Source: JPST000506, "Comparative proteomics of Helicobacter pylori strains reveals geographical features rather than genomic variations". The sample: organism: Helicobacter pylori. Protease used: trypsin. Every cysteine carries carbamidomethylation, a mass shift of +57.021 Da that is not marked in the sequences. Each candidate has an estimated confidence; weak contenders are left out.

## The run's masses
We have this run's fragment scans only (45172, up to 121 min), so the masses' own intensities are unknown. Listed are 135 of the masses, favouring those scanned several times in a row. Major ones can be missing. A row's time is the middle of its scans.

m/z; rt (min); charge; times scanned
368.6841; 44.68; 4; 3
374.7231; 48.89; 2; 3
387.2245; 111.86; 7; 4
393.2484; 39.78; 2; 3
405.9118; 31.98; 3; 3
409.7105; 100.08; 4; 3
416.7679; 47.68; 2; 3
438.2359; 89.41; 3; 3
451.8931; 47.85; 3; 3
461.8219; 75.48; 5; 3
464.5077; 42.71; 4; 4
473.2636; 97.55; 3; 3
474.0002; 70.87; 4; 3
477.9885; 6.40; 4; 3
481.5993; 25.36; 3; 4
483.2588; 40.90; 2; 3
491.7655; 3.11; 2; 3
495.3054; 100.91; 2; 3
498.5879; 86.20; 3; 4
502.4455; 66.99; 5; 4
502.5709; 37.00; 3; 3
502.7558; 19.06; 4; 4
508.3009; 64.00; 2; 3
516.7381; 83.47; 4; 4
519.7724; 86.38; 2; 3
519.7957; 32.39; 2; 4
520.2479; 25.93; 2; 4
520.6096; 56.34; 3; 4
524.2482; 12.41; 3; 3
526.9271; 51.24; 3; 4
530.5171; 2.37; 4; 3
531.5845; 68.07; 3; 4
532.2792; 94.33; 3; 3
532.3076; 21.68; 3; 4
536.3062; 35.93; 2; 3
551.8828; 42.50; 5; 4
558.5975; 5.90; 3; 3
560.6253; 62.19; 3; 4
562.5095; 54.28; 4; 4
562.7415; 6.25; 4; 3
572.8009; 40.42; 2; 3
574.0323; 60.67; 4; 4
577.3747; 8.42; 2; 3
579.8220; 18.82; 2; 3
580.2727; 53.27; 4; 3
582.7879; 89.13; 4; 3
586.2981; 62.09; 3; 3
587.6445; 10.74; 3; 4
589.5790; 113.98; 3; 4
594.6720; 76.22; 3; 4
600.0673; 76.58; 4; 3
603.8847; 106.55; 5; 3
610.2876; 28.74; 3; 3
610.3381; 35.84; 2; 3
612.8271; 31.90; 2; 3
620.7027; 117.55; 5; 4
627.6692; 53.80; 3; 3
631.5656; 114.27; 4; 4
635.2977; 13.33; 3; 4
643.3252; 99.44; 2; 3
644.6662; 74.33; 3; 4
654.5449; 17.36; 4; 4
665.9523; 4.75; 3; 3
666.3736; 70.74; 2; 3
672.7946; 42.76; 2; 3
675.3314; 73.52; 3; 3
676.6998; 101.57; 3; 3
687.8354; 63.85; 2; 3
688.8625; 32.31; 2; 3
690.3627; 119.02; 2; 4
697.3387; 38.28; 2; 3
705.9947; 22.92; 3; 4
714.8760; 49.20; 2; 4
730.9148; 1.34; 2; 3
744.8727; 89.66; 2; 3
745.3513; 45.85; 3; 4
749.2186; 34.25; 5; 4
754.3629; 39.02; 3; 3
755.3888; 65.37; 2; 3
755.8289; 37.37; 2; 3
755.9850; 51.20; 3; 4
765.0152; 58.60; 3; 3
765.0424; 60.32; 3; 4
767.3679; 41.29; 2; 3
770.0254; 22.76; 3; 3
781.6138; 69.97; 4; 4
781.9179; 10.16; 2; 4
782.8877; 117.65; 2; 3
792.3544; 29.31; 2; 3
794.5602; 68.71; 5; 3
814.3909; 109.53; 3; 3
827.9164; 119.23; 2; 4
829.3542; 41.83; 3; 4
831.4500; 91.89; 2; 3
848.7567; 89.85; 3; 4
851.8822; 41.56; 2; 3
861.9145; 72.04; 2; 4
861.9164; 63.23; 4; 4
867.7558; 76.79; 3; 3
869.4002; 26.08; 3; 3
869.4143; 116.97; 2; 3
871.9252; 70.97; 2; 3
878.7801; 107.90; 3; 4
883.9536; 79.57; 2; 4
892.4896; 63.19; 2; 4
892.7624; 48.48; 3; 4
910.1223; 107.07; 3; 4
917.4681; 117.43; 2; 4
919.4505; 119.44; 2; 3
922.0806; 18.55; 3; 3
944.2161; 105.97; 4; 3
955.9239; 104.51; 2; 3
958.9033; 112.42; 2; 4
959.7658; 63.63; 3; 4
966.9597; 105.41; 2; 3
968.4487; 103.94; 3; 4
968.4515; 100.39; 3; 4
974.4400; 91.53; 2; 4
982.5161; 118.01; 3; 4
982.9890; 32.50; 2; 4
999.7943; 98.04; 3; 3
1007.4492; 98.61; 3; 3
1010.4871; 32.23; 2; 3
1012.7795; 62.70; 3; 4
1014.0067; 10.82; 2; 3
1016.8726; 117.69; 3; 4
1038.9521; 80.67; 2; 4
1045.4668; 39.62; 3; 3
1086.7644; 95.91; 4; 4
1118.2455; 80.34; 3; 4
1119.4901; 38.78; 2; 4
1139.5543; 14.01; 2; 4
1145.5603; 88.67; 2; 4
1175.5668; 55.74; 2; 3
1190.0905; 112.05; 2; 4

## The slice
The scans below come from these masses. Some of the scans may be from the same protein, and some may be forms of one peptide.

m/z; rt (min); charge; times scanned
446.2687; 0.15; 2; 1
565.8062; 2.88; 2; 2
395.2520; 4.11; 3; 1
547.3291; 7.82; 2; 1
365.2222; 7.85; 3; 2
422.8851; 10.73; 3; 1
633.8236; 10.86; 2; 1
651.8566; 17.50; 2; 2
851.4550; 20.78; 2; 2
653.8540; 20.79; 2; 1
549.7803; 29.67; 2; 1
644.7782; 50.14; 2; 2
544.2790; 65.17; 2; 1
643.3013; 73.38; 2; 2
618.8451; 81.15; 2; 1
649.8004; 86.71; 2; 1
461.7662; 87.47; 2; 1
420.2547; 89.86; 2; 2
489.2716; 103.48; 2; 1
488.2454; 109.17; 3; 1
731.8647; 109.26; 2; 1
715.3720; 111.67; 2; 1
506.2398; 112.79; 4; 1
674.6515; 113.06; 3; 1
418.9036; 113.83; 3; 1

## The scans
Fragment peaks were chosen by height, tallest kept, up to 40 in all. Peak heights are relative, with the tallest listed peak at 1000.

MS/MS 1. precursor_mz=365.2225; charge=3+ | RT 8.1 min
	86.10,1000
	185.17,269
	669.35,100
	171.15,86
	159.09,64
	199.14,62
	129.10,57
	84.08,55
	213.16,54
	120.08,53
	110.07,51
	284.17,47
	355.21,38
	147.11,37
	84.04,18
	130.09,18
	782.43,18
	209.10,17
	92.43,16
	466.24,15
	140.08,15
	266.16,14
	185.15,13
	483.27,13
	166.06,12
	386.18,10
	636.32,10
Interpreted peaks:
- 84.04: immonium Q-NH3
- 84.08: immonium K-NH3
- 86.10: immonium L/I
- 110.07: immonium H
- 129.10: y1-H2O
- 130.09: y1-NH3
- 147.11: y1
- 159.09: immonium W
- 171.15: int VV-CO
- 185.17: a2
- 199.14: int VV
- 209.10: int AH
- 213.16: b2
- 266.16: y2-H2O
- 284.17: y2
- 355.21: y3
- 386.18: int WQA
- 466.24: y4-NH3
- 483.27: y4
- 669.35: y5
- 782.43: y6
Candidate peptides:
#1 IVVIWQAHK: 0.99
From: UDP-N-acetylmuramate--L-alanine ligase (murC, A0A7K1P246)

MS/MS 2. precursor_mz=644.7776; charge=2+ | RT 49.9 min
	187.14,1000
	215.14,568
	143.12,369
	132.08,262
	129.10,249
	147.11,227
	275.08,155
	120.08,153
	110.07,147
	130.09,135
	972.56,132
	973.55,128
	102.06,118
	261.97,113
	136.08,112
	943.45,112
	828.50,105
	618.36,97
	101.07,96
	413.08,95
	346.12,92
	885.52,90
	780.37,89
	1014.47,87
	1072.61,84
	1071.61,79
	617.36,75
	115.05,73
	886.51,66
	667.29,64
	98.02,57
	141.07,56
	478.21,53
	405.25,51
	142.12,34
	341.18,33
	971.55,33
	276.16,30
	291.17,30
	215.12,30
Interpreted peaks:
- 102.06: immonium E
- 120.08: immonium F
- 129.10: y1-H2O
- 130.09: y1-NH3
- 136.08: immonium Y
- 147.11: y1
- 275.08: b2
- 276.16: y2
- 346.12: b3
- 667.29: y5
- 780.37: y6
- 943.45: y7
- 1014.47: y8
Candidate peptides:
#1 NCAYLEDFEK: 0.99
From: site-specific DNA-methyltransferase (adenine-specific) (HK440_00055, A0AAE7APY2)

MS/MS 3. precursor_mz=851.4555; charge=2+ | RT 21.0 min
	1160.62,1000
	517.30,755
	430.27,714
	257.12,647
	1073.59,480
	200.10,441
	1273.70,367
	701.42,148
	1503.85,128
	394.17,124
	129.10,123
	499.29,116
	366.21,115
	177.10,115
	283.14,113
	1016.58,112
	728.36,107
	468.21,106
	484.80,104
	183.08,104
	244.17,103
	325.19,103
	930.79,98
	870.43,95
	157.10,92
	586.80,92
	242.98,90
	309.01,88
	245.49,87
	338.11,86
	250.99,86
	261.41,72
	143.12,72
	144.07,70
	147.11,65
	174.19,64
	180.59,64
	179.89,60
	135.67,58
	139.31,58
Interpreted peaks:
- 129.10: y1-H2O
- 147.11: y1
- 183.08: b2-NH3
- 200.10: b2
- 257.12: b3
- 430.27: y4
- 499.29: y5-H2O
- 517.30: y5
- 701.42: y7
- 1073.59: y11
- 1160.62: y12
- 1273.70: y13
Candidate peptides:
#1 AQGATISGSDIAISPSVK: 0.99
From: UDP-N-acetylmuramate--L-alanine ligase (murC, A0A7K1P246)

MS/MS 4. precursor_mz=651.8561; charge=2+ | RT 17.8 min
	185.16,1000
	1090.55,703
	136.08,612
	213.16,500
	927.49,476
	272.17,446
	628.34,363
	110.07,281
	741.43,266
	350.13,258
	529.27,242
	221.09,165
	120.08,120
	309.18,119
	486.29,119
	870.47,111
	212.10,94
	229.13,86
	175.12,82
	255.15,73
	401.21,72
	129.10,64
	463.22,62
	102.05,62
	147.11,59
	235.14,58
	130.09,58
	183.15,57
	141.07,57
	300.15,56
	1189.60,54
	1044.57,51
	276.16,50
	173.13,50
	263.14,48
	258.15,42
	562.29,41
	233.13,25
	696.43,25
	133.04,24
Interpreted peaks:
- 102.05: immonium E
- 136.08: immonium Y
- 175.12: y1
- 185.16: a2
- 213.16: b2
- 221.09: int YG
- 235.14: int VY-CO
- 255.15: y2-NH3
- 263.14: int VY
- 272.17: y2
- 300.15: int GEI
- 350.13: int YGE
- 401.21: y3
- 463.22: int YGEI
- 529.27: y4
- 562.29: b5
- 628.34: y5
- 741.43: y6
- 870.47: y7
- 927.49: y8
- 1090.55: y9
Candidate peptides:
#1 IVYGEIVQEPR: 0.99
From: site-specific DNA-methyltransferase (adenine-specific) (HK440_00055, A0AAE7APY2)

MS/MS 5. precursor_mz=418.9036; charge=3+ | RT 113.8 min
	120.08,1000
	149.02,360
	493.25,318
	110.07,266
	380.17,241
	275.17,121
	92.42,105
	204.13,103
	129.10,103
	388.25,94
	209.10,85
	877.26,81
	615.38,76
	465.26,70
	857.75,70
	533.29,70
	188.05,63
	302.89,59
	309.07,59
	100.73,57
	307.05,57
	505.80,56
Interpreted peaks:
- 110.07: immonium H
- 120.08: immonium F
- 129.10: y1-H2O
- 204.13: y2
- 209.10: b2
- 275.17: y3
- 380.17: b4
- 388.25: y4
- 465.26: a5
- 493.25: b5
- 615.38: y6
Candidate peptides:
#1 HAGNIFNLLAGK: 0.99
From: Glycerol-3-phosphate acyltransferase (plsY, O26039)

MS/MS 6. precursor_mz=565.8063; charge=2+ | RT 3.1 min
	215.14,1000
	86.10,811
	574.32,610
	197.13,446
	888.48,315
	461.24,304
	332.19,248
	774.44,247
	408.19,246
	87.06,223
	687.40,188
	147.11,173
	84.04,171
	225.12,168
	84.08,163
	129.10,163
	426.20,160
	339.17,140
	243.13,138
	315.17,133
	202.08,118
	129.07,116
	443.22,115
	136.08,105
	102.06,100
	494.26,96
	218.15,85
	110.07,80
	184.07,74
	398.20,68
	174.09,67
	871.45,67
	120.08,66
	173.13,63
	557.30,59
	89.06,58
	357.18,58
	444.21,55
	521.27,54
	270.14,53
Interpreted peaks:
- 84.04: immonium E-H2O
- 84.08: immonium K-NH3
- 86.10: immonium L/I
- 87.06: immonium N
- 102.06: a1
- 129.10: y1-H2O
- 147.11: y1
- 174.09: int NS-CO
- 184.07: int NS-H2O
- 202.08: int NS
- 215.14: a2
- 218.15: y2
- 225.12: b2-H2O
- 243.13: b2
- 315.17: y3-NH3
- 332.19: y3
- 339.17: b3-H2O
- 357.18: b3
- 426.20: b4-H2O
- 443.22: y4-H2O
- 444.21: b4
- 461.24: y4
- 557.30: b5
- 574.32: y5
- 687.40: y6
- 774.44: y7
- 871.45: y8-NH3
- 888.48: y8
Candidate peptides:
#1 EINSLLENAK: 0.99
From: a variant or close relative of site-specific DNA-methyltransferase (adenine-specific) (HK440_00055, A0AAE7APY2)

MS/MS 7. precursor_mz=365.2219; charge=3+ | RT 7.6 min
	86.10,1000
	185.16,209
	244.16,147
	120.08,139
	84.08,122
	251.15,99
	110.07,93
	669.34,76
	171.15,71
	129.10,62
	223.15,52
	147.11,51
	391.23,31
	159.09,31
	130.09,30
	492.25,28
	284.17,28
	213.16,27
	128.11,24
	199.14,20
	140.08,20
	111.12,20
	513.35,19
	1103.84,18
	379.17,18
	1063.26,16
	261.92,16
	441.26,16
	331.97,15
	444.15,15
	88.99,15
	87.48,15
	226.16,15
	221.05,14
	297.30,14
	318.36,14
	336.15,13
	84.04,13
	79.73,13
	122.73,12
The same precursor as scan 1. Shared peaks include that scan's b2, y1, y2 and y5.
Interpreted peaks:
- 84.04: immonium Q-NH3
- 84.08: immonium K-NH3
- 86.10: immonium L/I
- 110.07: immonium H
- 129.10: y1-H2O
- 130.09: y1-NH3
- 147.11: y1
- 159.09: immonium W
- 171.15: int VV-CO
- 185.16: a2
- 199.14: int VV
- 213.16: b2
- 284.17: y2
- 441.26: y7²⁺
- 669.34: y5
Candidate peptides:
#1 IVVIWQAHK: 0.95
From: UDP-N-acetylmuramate--L-alanine ligase (murC, A0A7K1P246)

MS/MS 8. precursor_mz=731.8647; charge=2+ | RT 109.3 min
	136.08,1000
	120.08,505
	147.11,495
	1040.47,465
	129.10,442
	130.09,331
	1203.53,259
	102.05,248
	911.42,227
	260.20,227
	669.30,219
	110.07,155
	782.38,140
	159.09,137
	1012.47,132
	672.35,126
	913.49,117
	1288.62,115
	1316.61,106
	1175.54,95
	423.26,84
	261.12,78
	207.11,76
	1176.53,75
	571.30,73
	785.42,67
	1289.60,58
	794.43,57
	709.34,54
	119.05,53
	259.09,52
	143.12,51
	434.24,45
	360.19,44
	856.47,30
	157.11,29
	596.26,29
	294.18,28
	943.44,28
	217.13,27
Interpreted peaks:
- 102.05: immonium E
- 120.08: immonium F
- 129.10: y1-H2O
- 130.09: y1-NH3
- 136.08: immonium Y
- 147.11: y1
- 259.09: int EE
- 260.20: y2
- 423.26: y3
- 669.30: b5
- 782.38: b6
- 794.43: y6
- 911.42: b7
- 1040.47: b8
- 1175.54: a9
- 1203.53: b9
- 1288.62: a10
- 1289.60: y10-NH3
- 1316.61: b10
Candidate peptides:
#1 RFYSDLEEYLK: 0.99
From: site-specific DNA-methyltransferase (adenine-specific) (HK440_00055, A0AAE7APY2)

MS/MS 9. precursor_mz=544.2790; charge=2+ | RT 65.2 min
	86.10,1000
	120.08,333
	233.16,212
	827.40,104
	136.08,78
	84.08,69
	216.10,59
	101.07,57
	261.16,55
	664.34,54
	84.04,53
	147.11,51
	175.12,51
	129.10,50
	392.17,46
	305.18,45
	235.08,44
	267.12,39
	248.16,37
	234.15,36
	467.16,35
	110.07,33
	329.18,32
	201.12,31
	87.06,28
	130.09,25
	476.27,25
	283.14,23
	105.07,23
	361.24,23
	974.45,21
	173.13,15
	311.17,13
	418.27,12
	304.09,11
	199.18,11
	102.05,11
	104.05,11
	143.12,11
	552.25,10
Interpreted peaks:
- 84.08: immonium K-NH3
- 86.10: immonium L/I
- 104.05: immonium M
- 120.08: immonium F
- 129.10: y1-H2O
- 130.09: y1-NH3
- 136.08: immonium Y
- 147.11: y1
- 233.16: a2
- 248.16: y2
- 261.16: b2
- 304.09: int GMD
- 361.24: y3
- 467.16: int YGMD
- 476.27: y4
- 664.34: y6
- 827.40: y7
Candidate peptides:
#1 IFYGMDITK: 0.99
From: Glycerol-3-phosphate acyltransferase (plsY, O26039)

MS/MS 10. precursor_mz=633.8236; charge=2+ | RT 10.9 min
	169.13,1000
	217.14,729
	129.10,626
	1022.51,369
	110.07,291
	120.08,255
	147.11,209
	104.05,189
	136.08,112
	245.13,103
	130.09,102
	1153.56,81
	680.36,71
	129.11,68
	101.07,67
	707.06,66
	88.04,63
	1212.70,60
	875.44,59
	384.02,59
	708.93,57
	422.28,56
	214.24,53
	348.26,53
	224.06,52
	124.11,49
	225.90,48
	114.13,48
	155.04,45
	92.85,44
Interpreted peaks:
- 88.04: immonium D
- 104.05: immonium M
- 120.08: immonium F
- 129.10: y1-H2O
- 130.09: y1-NH3
- 147.11: y1
- 217.14: a2
- 245.13: b2
- 422.28: y3
- 680.36: y5
- 1022.51: y8
- 1153.56: y9
Candidate peptides:
#1 LMDNLEEFKK: 0.99
From: UDP-N-acetylmuramate--L-alanine ligase (murC, A0A7K1P246)

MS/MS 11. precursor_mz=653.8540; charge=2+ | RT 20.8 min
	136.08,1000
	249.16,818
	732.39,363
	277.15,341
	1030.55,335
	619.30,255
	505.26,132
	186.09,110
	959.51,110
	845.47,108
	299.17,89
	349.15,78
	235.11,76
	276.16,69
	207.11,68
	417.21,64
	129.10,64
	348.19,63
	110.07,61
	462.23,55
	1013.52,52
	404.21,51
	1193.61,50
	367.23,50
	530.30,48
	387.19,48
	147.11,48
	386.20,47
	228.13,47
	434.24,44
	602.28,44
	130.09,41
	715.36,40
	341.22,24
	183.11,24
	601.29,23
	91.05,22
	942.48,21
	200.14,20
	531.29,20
Interpreted peaks:
- 129.10: y1-H2O
- 130.09: y1-NH3
- 136.08: immonium Y
- 147.11: y1
- 186.09: int AN
- 200.14: int NL-CO
- 207.11: int YA-CO
- 228.13: int NL
- 235.11: int YA
- 249.16: a2
- 276.16: y2
- 277.15: b2
- 299.17: int ANL
- 341.22: int NLL
- 348.19: b3
- 349.15: int YAN
- 386.20: y3-H2O
- 387.19: y3-NH3
- 404.21: y3
- 434.24: a4
- 462.23: b4
- 505.26: y4
- 601.29: y5-H2O
- 602.28: y5-NH3
- 619.30: y5
- 715.36: y6-NH3
- 732.39: y6
- 845.47: y7
- 942.48: y8-NH3
- 959.51: y8
- 1013.52: y9-NH3
- 1030.55: y9
- 1193.61: y10
Candidate peptides:
#1 IYANLLNTQEK: 0.99
From: a variant or close relative of UDP-N-acetylmuramate--L-alanine ligase (murC, A0A7K1P246)

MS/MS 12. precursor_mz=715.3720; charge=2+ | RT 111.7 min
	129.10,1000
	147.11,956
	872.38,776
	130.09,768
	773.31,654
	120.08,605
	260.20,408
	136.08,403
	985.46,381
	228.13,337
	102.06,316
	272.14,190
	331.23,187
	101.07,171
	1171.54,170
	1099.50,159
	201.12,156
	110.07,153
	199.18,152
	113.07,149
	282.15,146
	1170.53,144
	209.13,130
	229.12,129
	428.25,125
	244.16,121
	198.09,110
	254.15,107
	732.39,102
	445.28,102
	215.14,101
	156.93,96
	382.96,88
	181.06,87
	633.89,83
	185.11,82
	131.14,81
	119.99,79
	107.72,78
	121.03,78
Interpreted peaks:
- 102.06: immonium E
- 120.08: immonium F
- 129.10: y1-H2O
- 130.09: y1-NH3
- 136.08: immonium Y
- 147.11: y1
- 215.14: b2
- 228.13: int LN
- 260.20: y2
- 331.23: y3
- 428.25: y4-NH3
- 445.28: y4
- 872.38: b7
- 985.46: b8
- 1099.50: b9
- 1170.53: b10
- 1171.54: b10+i
Candidate peptides:
#1 TIFSYMELNALK: 0.95
From: a variant or close relative of site-specific DNA-methyltransferase (adenine-specific) (HK440_00055, A0AAE7APY2)

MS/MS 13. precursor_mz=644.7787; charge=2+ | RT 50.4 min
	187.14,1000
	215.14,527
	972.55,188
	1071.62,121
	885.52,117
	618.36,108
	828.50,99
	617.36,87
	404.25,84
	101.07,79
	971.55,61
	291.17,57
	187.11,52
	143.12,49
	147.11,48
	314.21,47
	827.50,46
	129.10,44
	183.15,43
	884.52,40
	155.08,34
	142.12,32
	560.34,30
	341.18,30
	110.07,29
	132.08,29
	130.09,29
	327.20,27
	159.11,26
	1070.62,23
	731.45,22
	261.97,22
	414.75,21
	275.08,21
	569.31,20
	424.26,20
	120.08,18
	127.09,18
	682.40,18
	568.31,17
Interpreted peaks:
- 120.08: immonium F
- 129.10: y1-H2O
- 130.09: y1-NH3
- 147.11: y1
- 275.08: b2
Candidate peptides:
#1 NCAYLEDFEK: 0.60
From: site-specific DNA-methyltransferase (adenine-specific) (HK440_00055, A0AAE7APY2), if the peptide is right

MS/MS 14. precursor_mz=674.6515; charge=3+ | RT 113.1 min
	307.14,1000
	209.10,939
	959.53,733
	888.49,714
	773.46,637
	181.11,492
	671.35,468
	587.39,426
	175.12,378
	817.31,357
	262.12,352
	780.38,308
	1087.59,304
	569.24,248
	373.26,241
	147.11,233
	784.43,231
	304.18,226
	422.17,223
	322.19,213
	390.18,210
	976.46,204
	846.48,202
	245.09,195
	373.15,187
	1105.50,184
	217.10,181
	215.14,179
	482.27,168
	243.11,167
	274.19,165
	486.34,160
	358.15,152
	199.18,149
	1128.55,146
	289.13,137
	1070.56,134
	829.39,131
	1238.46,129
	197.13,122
Interpreted peaks:
- 147.11: y1
- 181.11: a2
- 209.10: b2
- 289.13: y2-H2O
- 304.18: b3-H2O
- 307.14: y2
- 322.19: b3
- 422.17: y3
- 569.24: y4
- 780.38: b7
- 829.39: y6
- 976.46: y7
- 1105.50: y8
Candidate peptides:
#1 HAIICNAHEFFLFDCK: 0.55
#2 HAIICNAHEFFIFDCK: 0.40
I/L variants: identical fragment masses.
From: site-specific DNA-methyltransferase (adenine-specific) (HK440_00055, A0AAE7APY2)
Further peaks fit a co-eluting peptide: FNQADWTIVVR [z=2] - y1 175.12, b2 262.12, y2 274.19, y3 373.26, b3 390.18, y4 486.34, y5 587.39, y6 773.46, y7 888.49, y8 959.53, y9 1087.59

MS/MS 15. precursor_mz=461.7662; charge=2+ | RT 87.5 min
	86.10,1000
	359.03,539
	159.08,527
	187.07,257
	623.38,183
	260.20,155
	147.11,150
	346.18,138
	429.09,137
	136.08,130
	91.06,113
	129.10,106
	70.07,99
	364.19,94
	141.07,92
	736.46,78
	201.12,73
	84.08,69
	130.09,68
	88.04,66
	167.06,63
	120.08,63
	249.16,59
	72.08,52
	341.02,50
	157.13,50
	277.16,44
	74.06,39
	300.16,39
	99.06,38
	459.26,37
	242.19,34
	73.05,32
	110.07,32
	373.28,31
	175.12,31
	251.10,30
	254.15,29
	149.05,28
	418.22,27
Interpreted peaks:
- 84.08: immonium K-NH3
- 86.10: immonium L/I
- 88.04: a1
- 129.10: y1-H2O
- 130.09: y1-NH3
- 136.08: immonium Y
- 147.11: y1
- 159.08: a2
- 187.07: b2
- 201.12: int SI
- 242.19: y2-H2O
- 249.16: int LY-CO
- 251.10: int YS
- 260.20: y2
- 277.16: int LY
- 300.16: b3
- 346.18: int LYS-H2O
- 364.19: int LYS
- 373.28: y3
- 623.38: y5
- 736.46: y6
Candidate peptides:
#1 DALYSILK: 0.99
From: UDP-N-acetylmuramate--L-alanine ligase (murC, A0A7K1P246)

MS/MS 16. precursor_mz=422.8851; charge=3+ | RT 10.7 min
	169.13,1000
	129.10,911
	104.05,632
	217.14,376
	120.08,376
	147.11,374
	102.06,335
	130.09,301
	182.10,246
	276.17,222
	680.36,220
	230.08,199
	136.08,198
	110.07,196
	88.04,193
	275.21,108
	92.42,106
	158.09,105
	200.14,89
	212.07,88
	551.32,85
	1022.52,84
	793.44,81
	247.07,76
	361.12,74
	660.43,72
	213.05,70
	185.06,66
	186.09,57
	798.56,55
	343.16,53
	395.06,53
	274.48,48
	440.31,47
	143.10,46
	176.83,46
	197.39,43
Same neutral mass as scan 10, at another charge and at about the same time. Shared peaks include scan 10's y1, y5 and y8.
Interpreted peaks:
- 88.04: immonium D
- 102.06: immonium E
- 104.05: immonium M
- 120.08: immonium F
- 129.10: y1-H2O
- 130.09: y1-NH3
- 147.11: y1
- 217.14: a2
- 275.21: y2
- 343.16: int DNL
- 361.12: int MDN
- 551.32: y4
- 680.36: y5
- 793.44: y6
- 1022.52: y8
Candidate peptides:
#1 LMDNLEEFKK: 0.99
From: UDP-N-acetylmuramate--L-alanine ligase (murC, A0A7K1P246)

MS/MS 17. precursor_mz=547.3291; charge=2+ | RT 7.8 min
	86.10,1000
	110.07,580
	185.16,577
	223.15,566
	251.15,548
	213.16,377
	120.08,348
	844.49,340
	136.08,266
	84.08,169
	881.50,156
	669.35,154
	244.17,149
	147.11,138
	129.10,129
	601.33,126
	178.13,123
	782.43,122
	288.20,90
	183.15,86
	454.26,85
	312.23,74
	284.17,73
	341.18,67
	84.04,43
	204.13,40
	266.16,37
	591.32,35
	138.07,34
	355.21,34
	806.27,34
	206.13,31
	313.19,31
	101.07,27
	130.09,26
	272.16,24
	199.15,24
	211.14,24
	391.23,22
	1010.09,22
Same neutral mass as scan 7, at another charge and at about the same time. The peaks in common include that scan's b2, y1, y2 and y5.
Interpreted peaks:
- 84.04: immonium Q-NH3
- 84.08: immonium K-NH3
- 86.10: immonium L/I
- 101.07: immonium Q
- 110.07: immonium H
- 129.10: y1-H2O
- 130.09: y1-NH3
- 147.11: y1
- 185.16: a2
- 199.15: int VV
- 213.16: b2
- 266.16: y2-H2O
- 284.17: y2
- 312.23: b3
- 355.21: y3
- 669.35: y5
- 782.43: y6
- 881.50: y7
Candidate peptides:
#1 IVVIWQAHK: 0.99
From: UDP-N-acetylmuramate--L-alanine ligase (murC, A0A7K1P246)

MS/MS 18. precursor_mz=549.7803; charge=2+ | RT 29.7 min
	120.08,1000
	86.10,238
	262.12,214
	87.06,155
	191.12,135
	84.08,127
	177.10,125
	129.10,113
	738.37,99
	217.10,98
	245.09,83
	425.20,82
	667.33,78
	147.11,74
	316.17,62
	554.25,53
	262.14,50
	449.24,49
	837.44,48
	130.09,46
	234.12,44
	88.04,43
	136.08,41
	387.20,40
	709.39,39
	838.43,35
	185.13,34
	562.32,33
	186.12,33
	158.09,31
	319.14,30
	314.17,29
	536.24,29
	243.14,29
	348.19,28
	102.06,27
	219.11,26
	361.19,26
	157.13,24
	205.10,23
Interpreted peaks:
- 84.08: immonium K-NH3
- 86.10: immonium L/I
- 87.06: immonium N
- 88.04: immonium D
- 102.06: immonium E
- 120.08: immonium F
- 129.10: y1-H2O
- 130.09: y1-NH3
- 136.08: immonium Y
- 147.11: y1
- 157.13: int AL-CO
- 185.13: int AL
- 234.12: a2
- 243.14: int LE
- 245.09: b2-NH3
- 262.12: b2
- 262.14: y2
- 314.17: int ALE
- 361.19: b3
- 425.20: y3
- 536.24: y4-H2O
- 554.25: y4
- 667.33: y5
- 738.37: y6
- 837.44: y7
Candidate peptides:
#1 FNVALEYDK: 0.90

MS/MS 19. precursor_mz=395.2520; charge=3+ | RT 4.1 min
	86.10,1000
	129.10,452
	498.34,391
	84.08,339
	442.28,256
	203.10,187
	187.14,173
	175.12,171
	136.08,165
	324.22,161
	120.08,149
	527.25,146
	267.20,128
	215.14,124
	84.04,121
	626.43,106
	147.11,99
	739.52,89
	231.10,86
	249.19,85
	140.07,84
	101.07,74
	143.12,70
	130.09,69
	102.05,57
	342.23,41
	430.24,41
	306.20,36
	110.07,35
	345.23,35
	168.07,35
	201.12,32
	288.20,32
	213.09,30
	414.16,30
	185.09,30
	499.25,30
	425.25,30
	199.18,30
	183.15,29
Interpreted peaks:
- 84.04: immonium E-H2O
- 84.08: immonium K-NH3
- 86.10: immonium L/I
- 102.05: immonium E
- 175.12: y1
- 203.10: a2
- 213.09: b2-H2O
- 231.10: b2
- 288.20: y2
- 498.34: y4
- 626.43: y5
- 739.52: y6
Candidate peptides:
#1 TETLIKPILR: 0.99
From: a variant or close relative of site-specific DNA-methyltransferase (adenine-specific) (HK440_00055, A0AAE7APY2)

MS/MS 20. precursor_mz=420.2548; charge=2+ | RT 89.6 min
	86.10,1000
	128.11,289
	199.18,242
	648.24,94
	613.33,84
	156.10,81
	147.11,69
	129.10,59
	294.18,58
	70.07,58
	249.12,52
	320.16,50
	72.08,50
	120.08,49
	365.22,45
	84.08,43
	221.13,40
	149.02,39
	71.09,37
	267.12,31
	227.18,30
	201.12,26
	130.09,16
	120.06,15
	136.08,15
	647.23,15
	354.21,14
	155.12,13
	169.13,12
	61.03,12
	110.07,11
Interpreted peaks:
- 84.08: immonium K-NH3
- 86.10: immonium L/I
- 120.08: immonium F
- 129.10: y1-H2O
- 130.09: y1-NH3
- 147.11: y1
- 199.18: a2
- 221.13: int TF-CO
- 227.18: b2
- 249.12: int TF
- 294.18: y2
- 320.16: int TFA
- 365.22: y3
- 613.33: y5
Candidate peptides:
#1 LITFAFK: 0.55
From: site-specific DNA-methyltransferase (adenine-specific) (HK440_00055, A0AAE7APY2), if the peptide is right

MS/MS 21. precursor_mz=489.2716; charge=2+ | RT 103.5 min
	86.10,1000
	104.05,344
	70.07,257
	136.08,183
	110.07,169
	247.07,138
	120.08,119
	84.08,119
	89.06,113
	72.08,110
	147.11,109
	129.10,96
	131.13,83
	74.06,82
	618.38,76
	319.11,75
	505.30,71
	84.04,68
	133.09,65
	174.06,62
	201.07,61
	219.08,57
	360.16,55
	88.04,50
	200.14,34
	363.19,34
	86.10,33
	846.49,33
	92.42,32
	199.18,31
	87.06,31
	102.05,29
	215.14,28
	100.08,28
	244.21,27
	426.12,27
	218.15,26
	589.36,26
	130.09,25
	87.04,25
Interpreted peaks:
- 84.08: immonium K-NH3
- 86.10: immonium L/I
- 88.04: immonium D
- 104.05: immonium M
- 129.10: y1-H2O
- 130.09: y1-NH3
- 147.11: y1
- 200.14: y2-H2O
- 218.15: y2
- 219.08: a2
- 247.07: b2
- 360.16: b3
- 505.30: y5
- 618.38: y6
- 846.49: y8
Candidate peptides:
#1 MDLLSSLAK: 0.99
From: DNA 3'-5' helicase (HGK51_04425, A0ABD7CCD3)

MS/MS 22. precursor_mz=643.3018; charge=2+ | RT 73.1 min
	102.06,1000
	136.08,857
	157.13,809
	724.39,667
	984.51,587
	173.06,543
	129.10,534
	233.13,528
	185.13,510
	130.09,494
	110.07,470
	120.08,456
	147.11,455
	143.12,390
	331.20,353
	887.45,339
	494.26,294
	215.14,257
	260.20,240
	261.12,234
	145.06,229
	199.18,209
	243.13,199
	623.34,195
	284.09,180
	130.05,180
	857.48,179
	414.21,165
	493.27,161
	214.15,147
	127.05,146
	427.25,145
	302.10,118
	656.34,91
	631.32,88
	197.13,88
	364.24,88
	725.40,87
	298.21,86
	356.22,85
Interpreted peaks:
- 102.06: immonium E
- 120.08: immonium F
- 129.10: y1-H2O
- 130.09: y1-NH3
- 136.08: immonium Y
- 145.06: a2
- 147.11: y1
- 173.06: b2
- 215.14: int EL-CO
- 233.13: int PY-CO
- 243.13: int EL
- 260.20: y2
- 261.12: int PY
- 284.09: b3-H2O
- 302.10: b3
- 623.34: y5
- 724.39: y6
- 887.45: y7
- 984.51: y8
Candidate peptides:
#1 DGEPYTSFELK: 0.99
From: UDP-N-acetylmuramate--L-alanine ligase (murC, A0A7K1P246)
Further peaks fit a co-eluting peptide: ALLEIIHYPSK [z=2] - b2 185.13, b3 298.21, y3 331.20, b4 427.25, y4 494.26, y5 631.32

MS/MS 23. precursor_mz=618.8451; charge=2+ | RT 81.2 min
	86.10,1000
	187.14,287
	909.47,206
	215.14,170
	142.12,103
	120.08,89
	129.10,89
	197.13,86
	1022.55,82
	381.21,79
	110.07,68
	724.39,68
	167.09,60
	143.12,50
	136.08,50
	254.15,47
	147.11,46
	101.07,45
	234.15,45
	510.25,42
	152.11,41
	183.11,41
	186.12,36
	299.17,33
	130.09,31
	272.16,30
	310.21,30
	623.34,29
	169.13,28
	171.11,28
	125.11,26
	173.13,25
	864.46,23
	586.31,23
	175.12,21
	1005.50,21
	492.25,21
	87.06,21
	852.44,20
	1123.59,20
Interpreted peaks:
- 86.10: immonium L/I
- 101.07: immonium Q
- 120.08: immonium F
- 129.10: y1-H2O
- 130.09: y1-NH3
- 143.12: int IG-CO
- 147.11: y1
- 171.11: int IG
- 187.14: a2
- 197.13: b2-H2O
- 215.14: b2
- 234.15: y2
- 254.15: int TIG-H2O
- 272.16: int TIG
- 299.17: int IGQ
- 310.21: b3-H2O
- 381.21: y3
- 492.25: y4-H2O
- 510.25: y4
- 623.34: y5
- 724.39: y6
- 852.44: y7
- 909.47: y8
- 1022.55: y9
- 1123.59: y10
Candidate peptides:
#1 LTIGQTLEFSK: 0.99
From: site-specific DNA-methyltransferase (adenine-specific) (HK440_00055, A0AAE7APY2)

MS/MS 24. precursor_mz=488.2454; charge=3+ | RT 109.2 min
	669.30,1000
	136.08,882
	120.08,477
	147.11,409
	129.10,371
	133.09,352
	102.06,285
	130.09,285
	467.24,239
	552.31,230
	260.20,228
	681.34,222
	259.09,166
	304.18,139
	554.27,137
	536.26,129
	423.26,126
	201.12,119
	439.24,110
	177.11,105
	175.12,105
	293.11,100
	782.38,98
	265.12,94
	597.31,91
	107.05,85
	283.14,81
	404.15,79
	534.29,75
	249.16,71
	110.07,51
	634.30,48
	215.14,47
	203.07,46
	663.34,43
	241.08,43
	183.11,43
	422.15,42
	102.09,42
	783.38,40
The same neutral mass as scan 8, in a different charge state and at about the same time. Shared peaks include that scan's b5, b6, y1, y2 and y3.
Interpreted peaks:
- 102.06: immonium E
- 120.08: immonium F
- 129.10: y1-H2O
- 130.09: y1-NH3
- 136.08: immonium Y
- 147.11: y1
- 203.07: int SD
- 241.08: int EE-H2O
- 259.09: int EE
- 260.20: y2
- 265.12: int EY-CO
- 293.11: int EY
- 304.18: b2
- 404.15: int EEY-H2O
- 422.15: int EEY
- 423.26: y3
- 439.24: a3
- 467.24: b3
- 534.29: y4-H2O
- 536.26: b4-H2O
- 552.31: y4
- 554.27: b4
- 663.34: y5-H2O
- 669.30: b5
- 681.34: y5
- 782.38: b6
Candidate peptides:
#1 RFYSDLEEYLK: 0.99
From: site-specific DNA-methyltransferase (adenine-specific) (HK440_00055, A0AAE7APY2)

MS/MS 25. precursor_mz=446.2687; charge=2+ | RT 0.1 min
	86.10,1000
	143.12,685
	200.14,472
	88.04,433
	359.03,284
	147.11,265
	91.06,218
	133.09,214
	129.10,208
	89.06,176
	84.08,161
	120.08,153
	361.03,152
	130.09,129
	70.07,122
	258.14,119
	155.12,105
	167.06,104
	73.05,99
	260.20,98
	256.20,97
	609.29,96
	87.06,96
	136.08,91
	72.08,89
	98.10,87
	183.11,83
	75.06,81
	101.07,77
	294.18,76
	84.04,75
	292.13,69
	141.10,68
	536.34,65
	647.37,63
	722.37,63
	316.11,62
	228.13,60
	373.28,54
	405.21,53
Interpreted peaks:
- 84.04: immonium Q-NH3
- 84.08: immonium K-NH3
- 86.10: immonium L/I
- 87.06: a1
- 101.07: immonium Q
- 129.10: y1-H2O
- 130.09: y1-NH3
- 136.08: immonium Y
- 147.11: y1
- 200.14: a2
- 228.13: b2
- 260.20: y2
- 373.28: y3
- 405.21: int IQY
- 536.34: y4
- 647.37: y5-NH3
Candidate peptides:
#1 NIQYILK: 0.85
From: UDP-N-acetylmuramate--L-alanine ligase (murC, A0A7K1P246)

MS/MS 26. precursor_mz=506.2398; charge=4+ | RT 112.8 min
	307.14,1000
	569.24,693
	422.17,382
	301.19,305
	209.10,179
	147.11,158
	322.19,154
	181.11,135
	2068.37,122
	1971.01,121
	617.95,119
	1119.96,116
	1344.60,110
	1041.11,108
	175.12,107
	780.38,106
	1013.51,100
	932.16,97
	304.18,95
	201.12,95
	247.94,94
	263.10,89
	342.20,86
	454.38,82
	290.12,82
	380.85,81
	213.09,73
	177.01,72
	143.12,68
Interpreted peaks:
- 147.11: y1
- 181.11: a2
- 209.10: b2
- 263.10: int FD
- 290.12: y2-NH3
- 304.18: b3-H2O
- 307.14: y2
- 322.19: b3
- 422.17: y3
- 569.24: y4
- 780.38: b7
Candidate peptides:
#1 HAIICNAHEFFLFDCK: 0.50
#2 HAIICNAHEFFIFDCK: 0.35
I/L variants: identical fragment masses.
From: site-specific DNA-methyltransferase (adenine-specific) (HK440_00055, A0AAE7APY2)

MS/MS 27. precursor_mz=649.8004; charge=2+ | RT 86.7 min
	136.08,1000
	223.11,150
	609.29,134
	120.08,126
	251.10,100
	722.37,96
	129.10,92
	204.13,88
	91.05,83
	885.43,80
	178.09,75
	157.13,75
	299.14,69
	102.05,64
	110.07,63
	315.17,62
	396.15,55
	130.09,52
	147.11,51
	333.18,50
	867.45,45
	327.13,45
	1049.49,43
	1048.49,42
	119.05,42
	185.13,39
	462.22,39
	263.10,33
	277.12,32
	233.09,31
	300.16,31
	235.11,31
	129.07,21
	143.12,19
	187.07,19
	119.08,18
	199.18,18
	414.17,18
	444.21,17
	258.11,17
Interpreted peaks:
- 102.05: immonium E
- 120.08: immonium F
- 129.10: y1-H2O
- 130.09: y1-NH3
- 136.08: immonium Y
- 147.11: y1
- 187.07: int EG
- 204.13: y2
- 223.11: a2
- 233.09: b2-H2O
- 251.10: b2
- 277.12: int FE
- 299.14: int YY-CO
- 315.17: y3-H2O
- 327.13: int YY
- 333.18: y3
- 396.15: b3-H2O
- 414.17: b3
- 444.21: y4-H2O
- 462.22: y4
- 609.29: y5
- 722.37: y6
- 885.43: y7
- 1048.49: y8
- 1049.49: y8+i
Candidate peptides:
#1 YSYYIFEEGK: 0.99
From: site-specific DNA-methyltransferase (adenine-specific) (HK440_00055, A0AAE7APY2)

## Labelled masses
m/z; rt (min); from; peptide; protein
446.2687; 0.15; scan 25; NIQYILK; murC
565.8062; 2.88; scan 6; EINSLLENAK; a variant or close relative of site-specific DNA-methyltransferase (adenine-specific) (A0AAE7APY2)
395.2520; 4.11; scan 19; TETLIKPILR; a variant or close relative of site-specific DNA-methyltransferase (adenine-specific) (A0AAE7APY2)
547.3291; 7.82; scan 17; IVVIWQAHK; murC
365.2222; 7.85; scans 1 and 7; IVVIWQAHK; murC
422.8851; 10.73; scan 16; LMDNLEEFKK; murC
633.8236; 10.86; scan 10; LMDNLEEFKK; murC
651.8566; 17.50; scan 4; IVYGEIVQEPR; site-specific DNA-methyltransferase (adenine-specific) (A0AAE7APY2)
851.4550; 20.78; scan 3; AQGATISGSDIAISPSVK; murC
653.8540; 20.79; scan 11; IYANLLNTQEK; a variant or close relative of murC
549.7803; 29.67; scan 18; FNVALEYDK; -
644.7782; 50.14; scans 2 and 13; NCAYLEDFEK; site-specific DNA-methyltransferase (adenine-specific) (A0AAE7APY2)
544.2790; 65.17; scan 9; IFYGMDITK; plsY
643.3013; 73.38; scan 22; DGEPYTSFELK; murC
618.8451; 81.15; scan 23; LTIGQTLEFSK; site-specific DNA-methyltransferase (adenine-specific) (A0AAE7APY2)
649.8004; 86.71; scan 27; YSYYIFEEGK; site-specific DNA-methyltransferase (adenine-specific) (A0AAE7APY2)
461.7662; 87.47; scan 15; DALYSILK; murC
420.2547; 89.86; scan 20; LITFAFK (uncertain); site-specific DNA-methyltransferase (adenine-specific) (A0AAE7APY2), if the peptide is right
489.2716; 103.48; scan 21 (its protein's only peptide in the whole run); MDLLSSLAK; DNA 3'-5' helicase (A0ABD7CCD3) (rests on one peptide)
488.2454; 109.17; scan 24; RFYSDLEEYLK; site-specific DNA-methyltransferase (adenine-specific) (A0AAE7APY2)
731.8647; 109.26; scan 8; RFYSDLEEYLK; site-specific DNA-methyltransferase (adenine-specific) (A0AAE7APY2)
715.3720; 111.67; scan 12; TIFSYMELNALK; a variant or close relative of site-specific DNA-methyltransferase (adenine-specific) (A0AAE7APY2)
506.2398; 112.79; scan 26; HAIICNAHEFFLFDCK (I or L uncertain); site-specific DNA-methyltransferase (adenine-specific) (A0AAE7APY2)
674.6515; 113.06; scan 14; HAIICNAHEFFLFDCK (I or L uncertain); site-specific DNA-methyltransferase (adenine-specific) (A0AAE7APY2)
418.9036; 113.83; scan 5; HAGNIFNLLAGK; plsY

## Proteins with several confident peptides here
- Scans 1, 3, 7, 10, 11, 15, 16, 17, 22 and 25: 7 peptides of UDP-N-acetylmuramate--L-alanine ligase (murC, A0A7K1P246) or of its close relatives.
- Scans 2, 4, 6, 8, 12, 14, 19, 23, 24, 26 and 27: 9 peptides of site-specific DNA-methyltransferase (adenine-specific) (HK440_00055, A0AAE7APY2) or of its close relatives. Scans 13 and 20 may belong here too.
- Scans 5 and 9: 2 peptides of Glycerol-3-phosphate acyltransferase (plsY, O26039). These scans cover residues 34-42 and 204-215 of its 220 residues.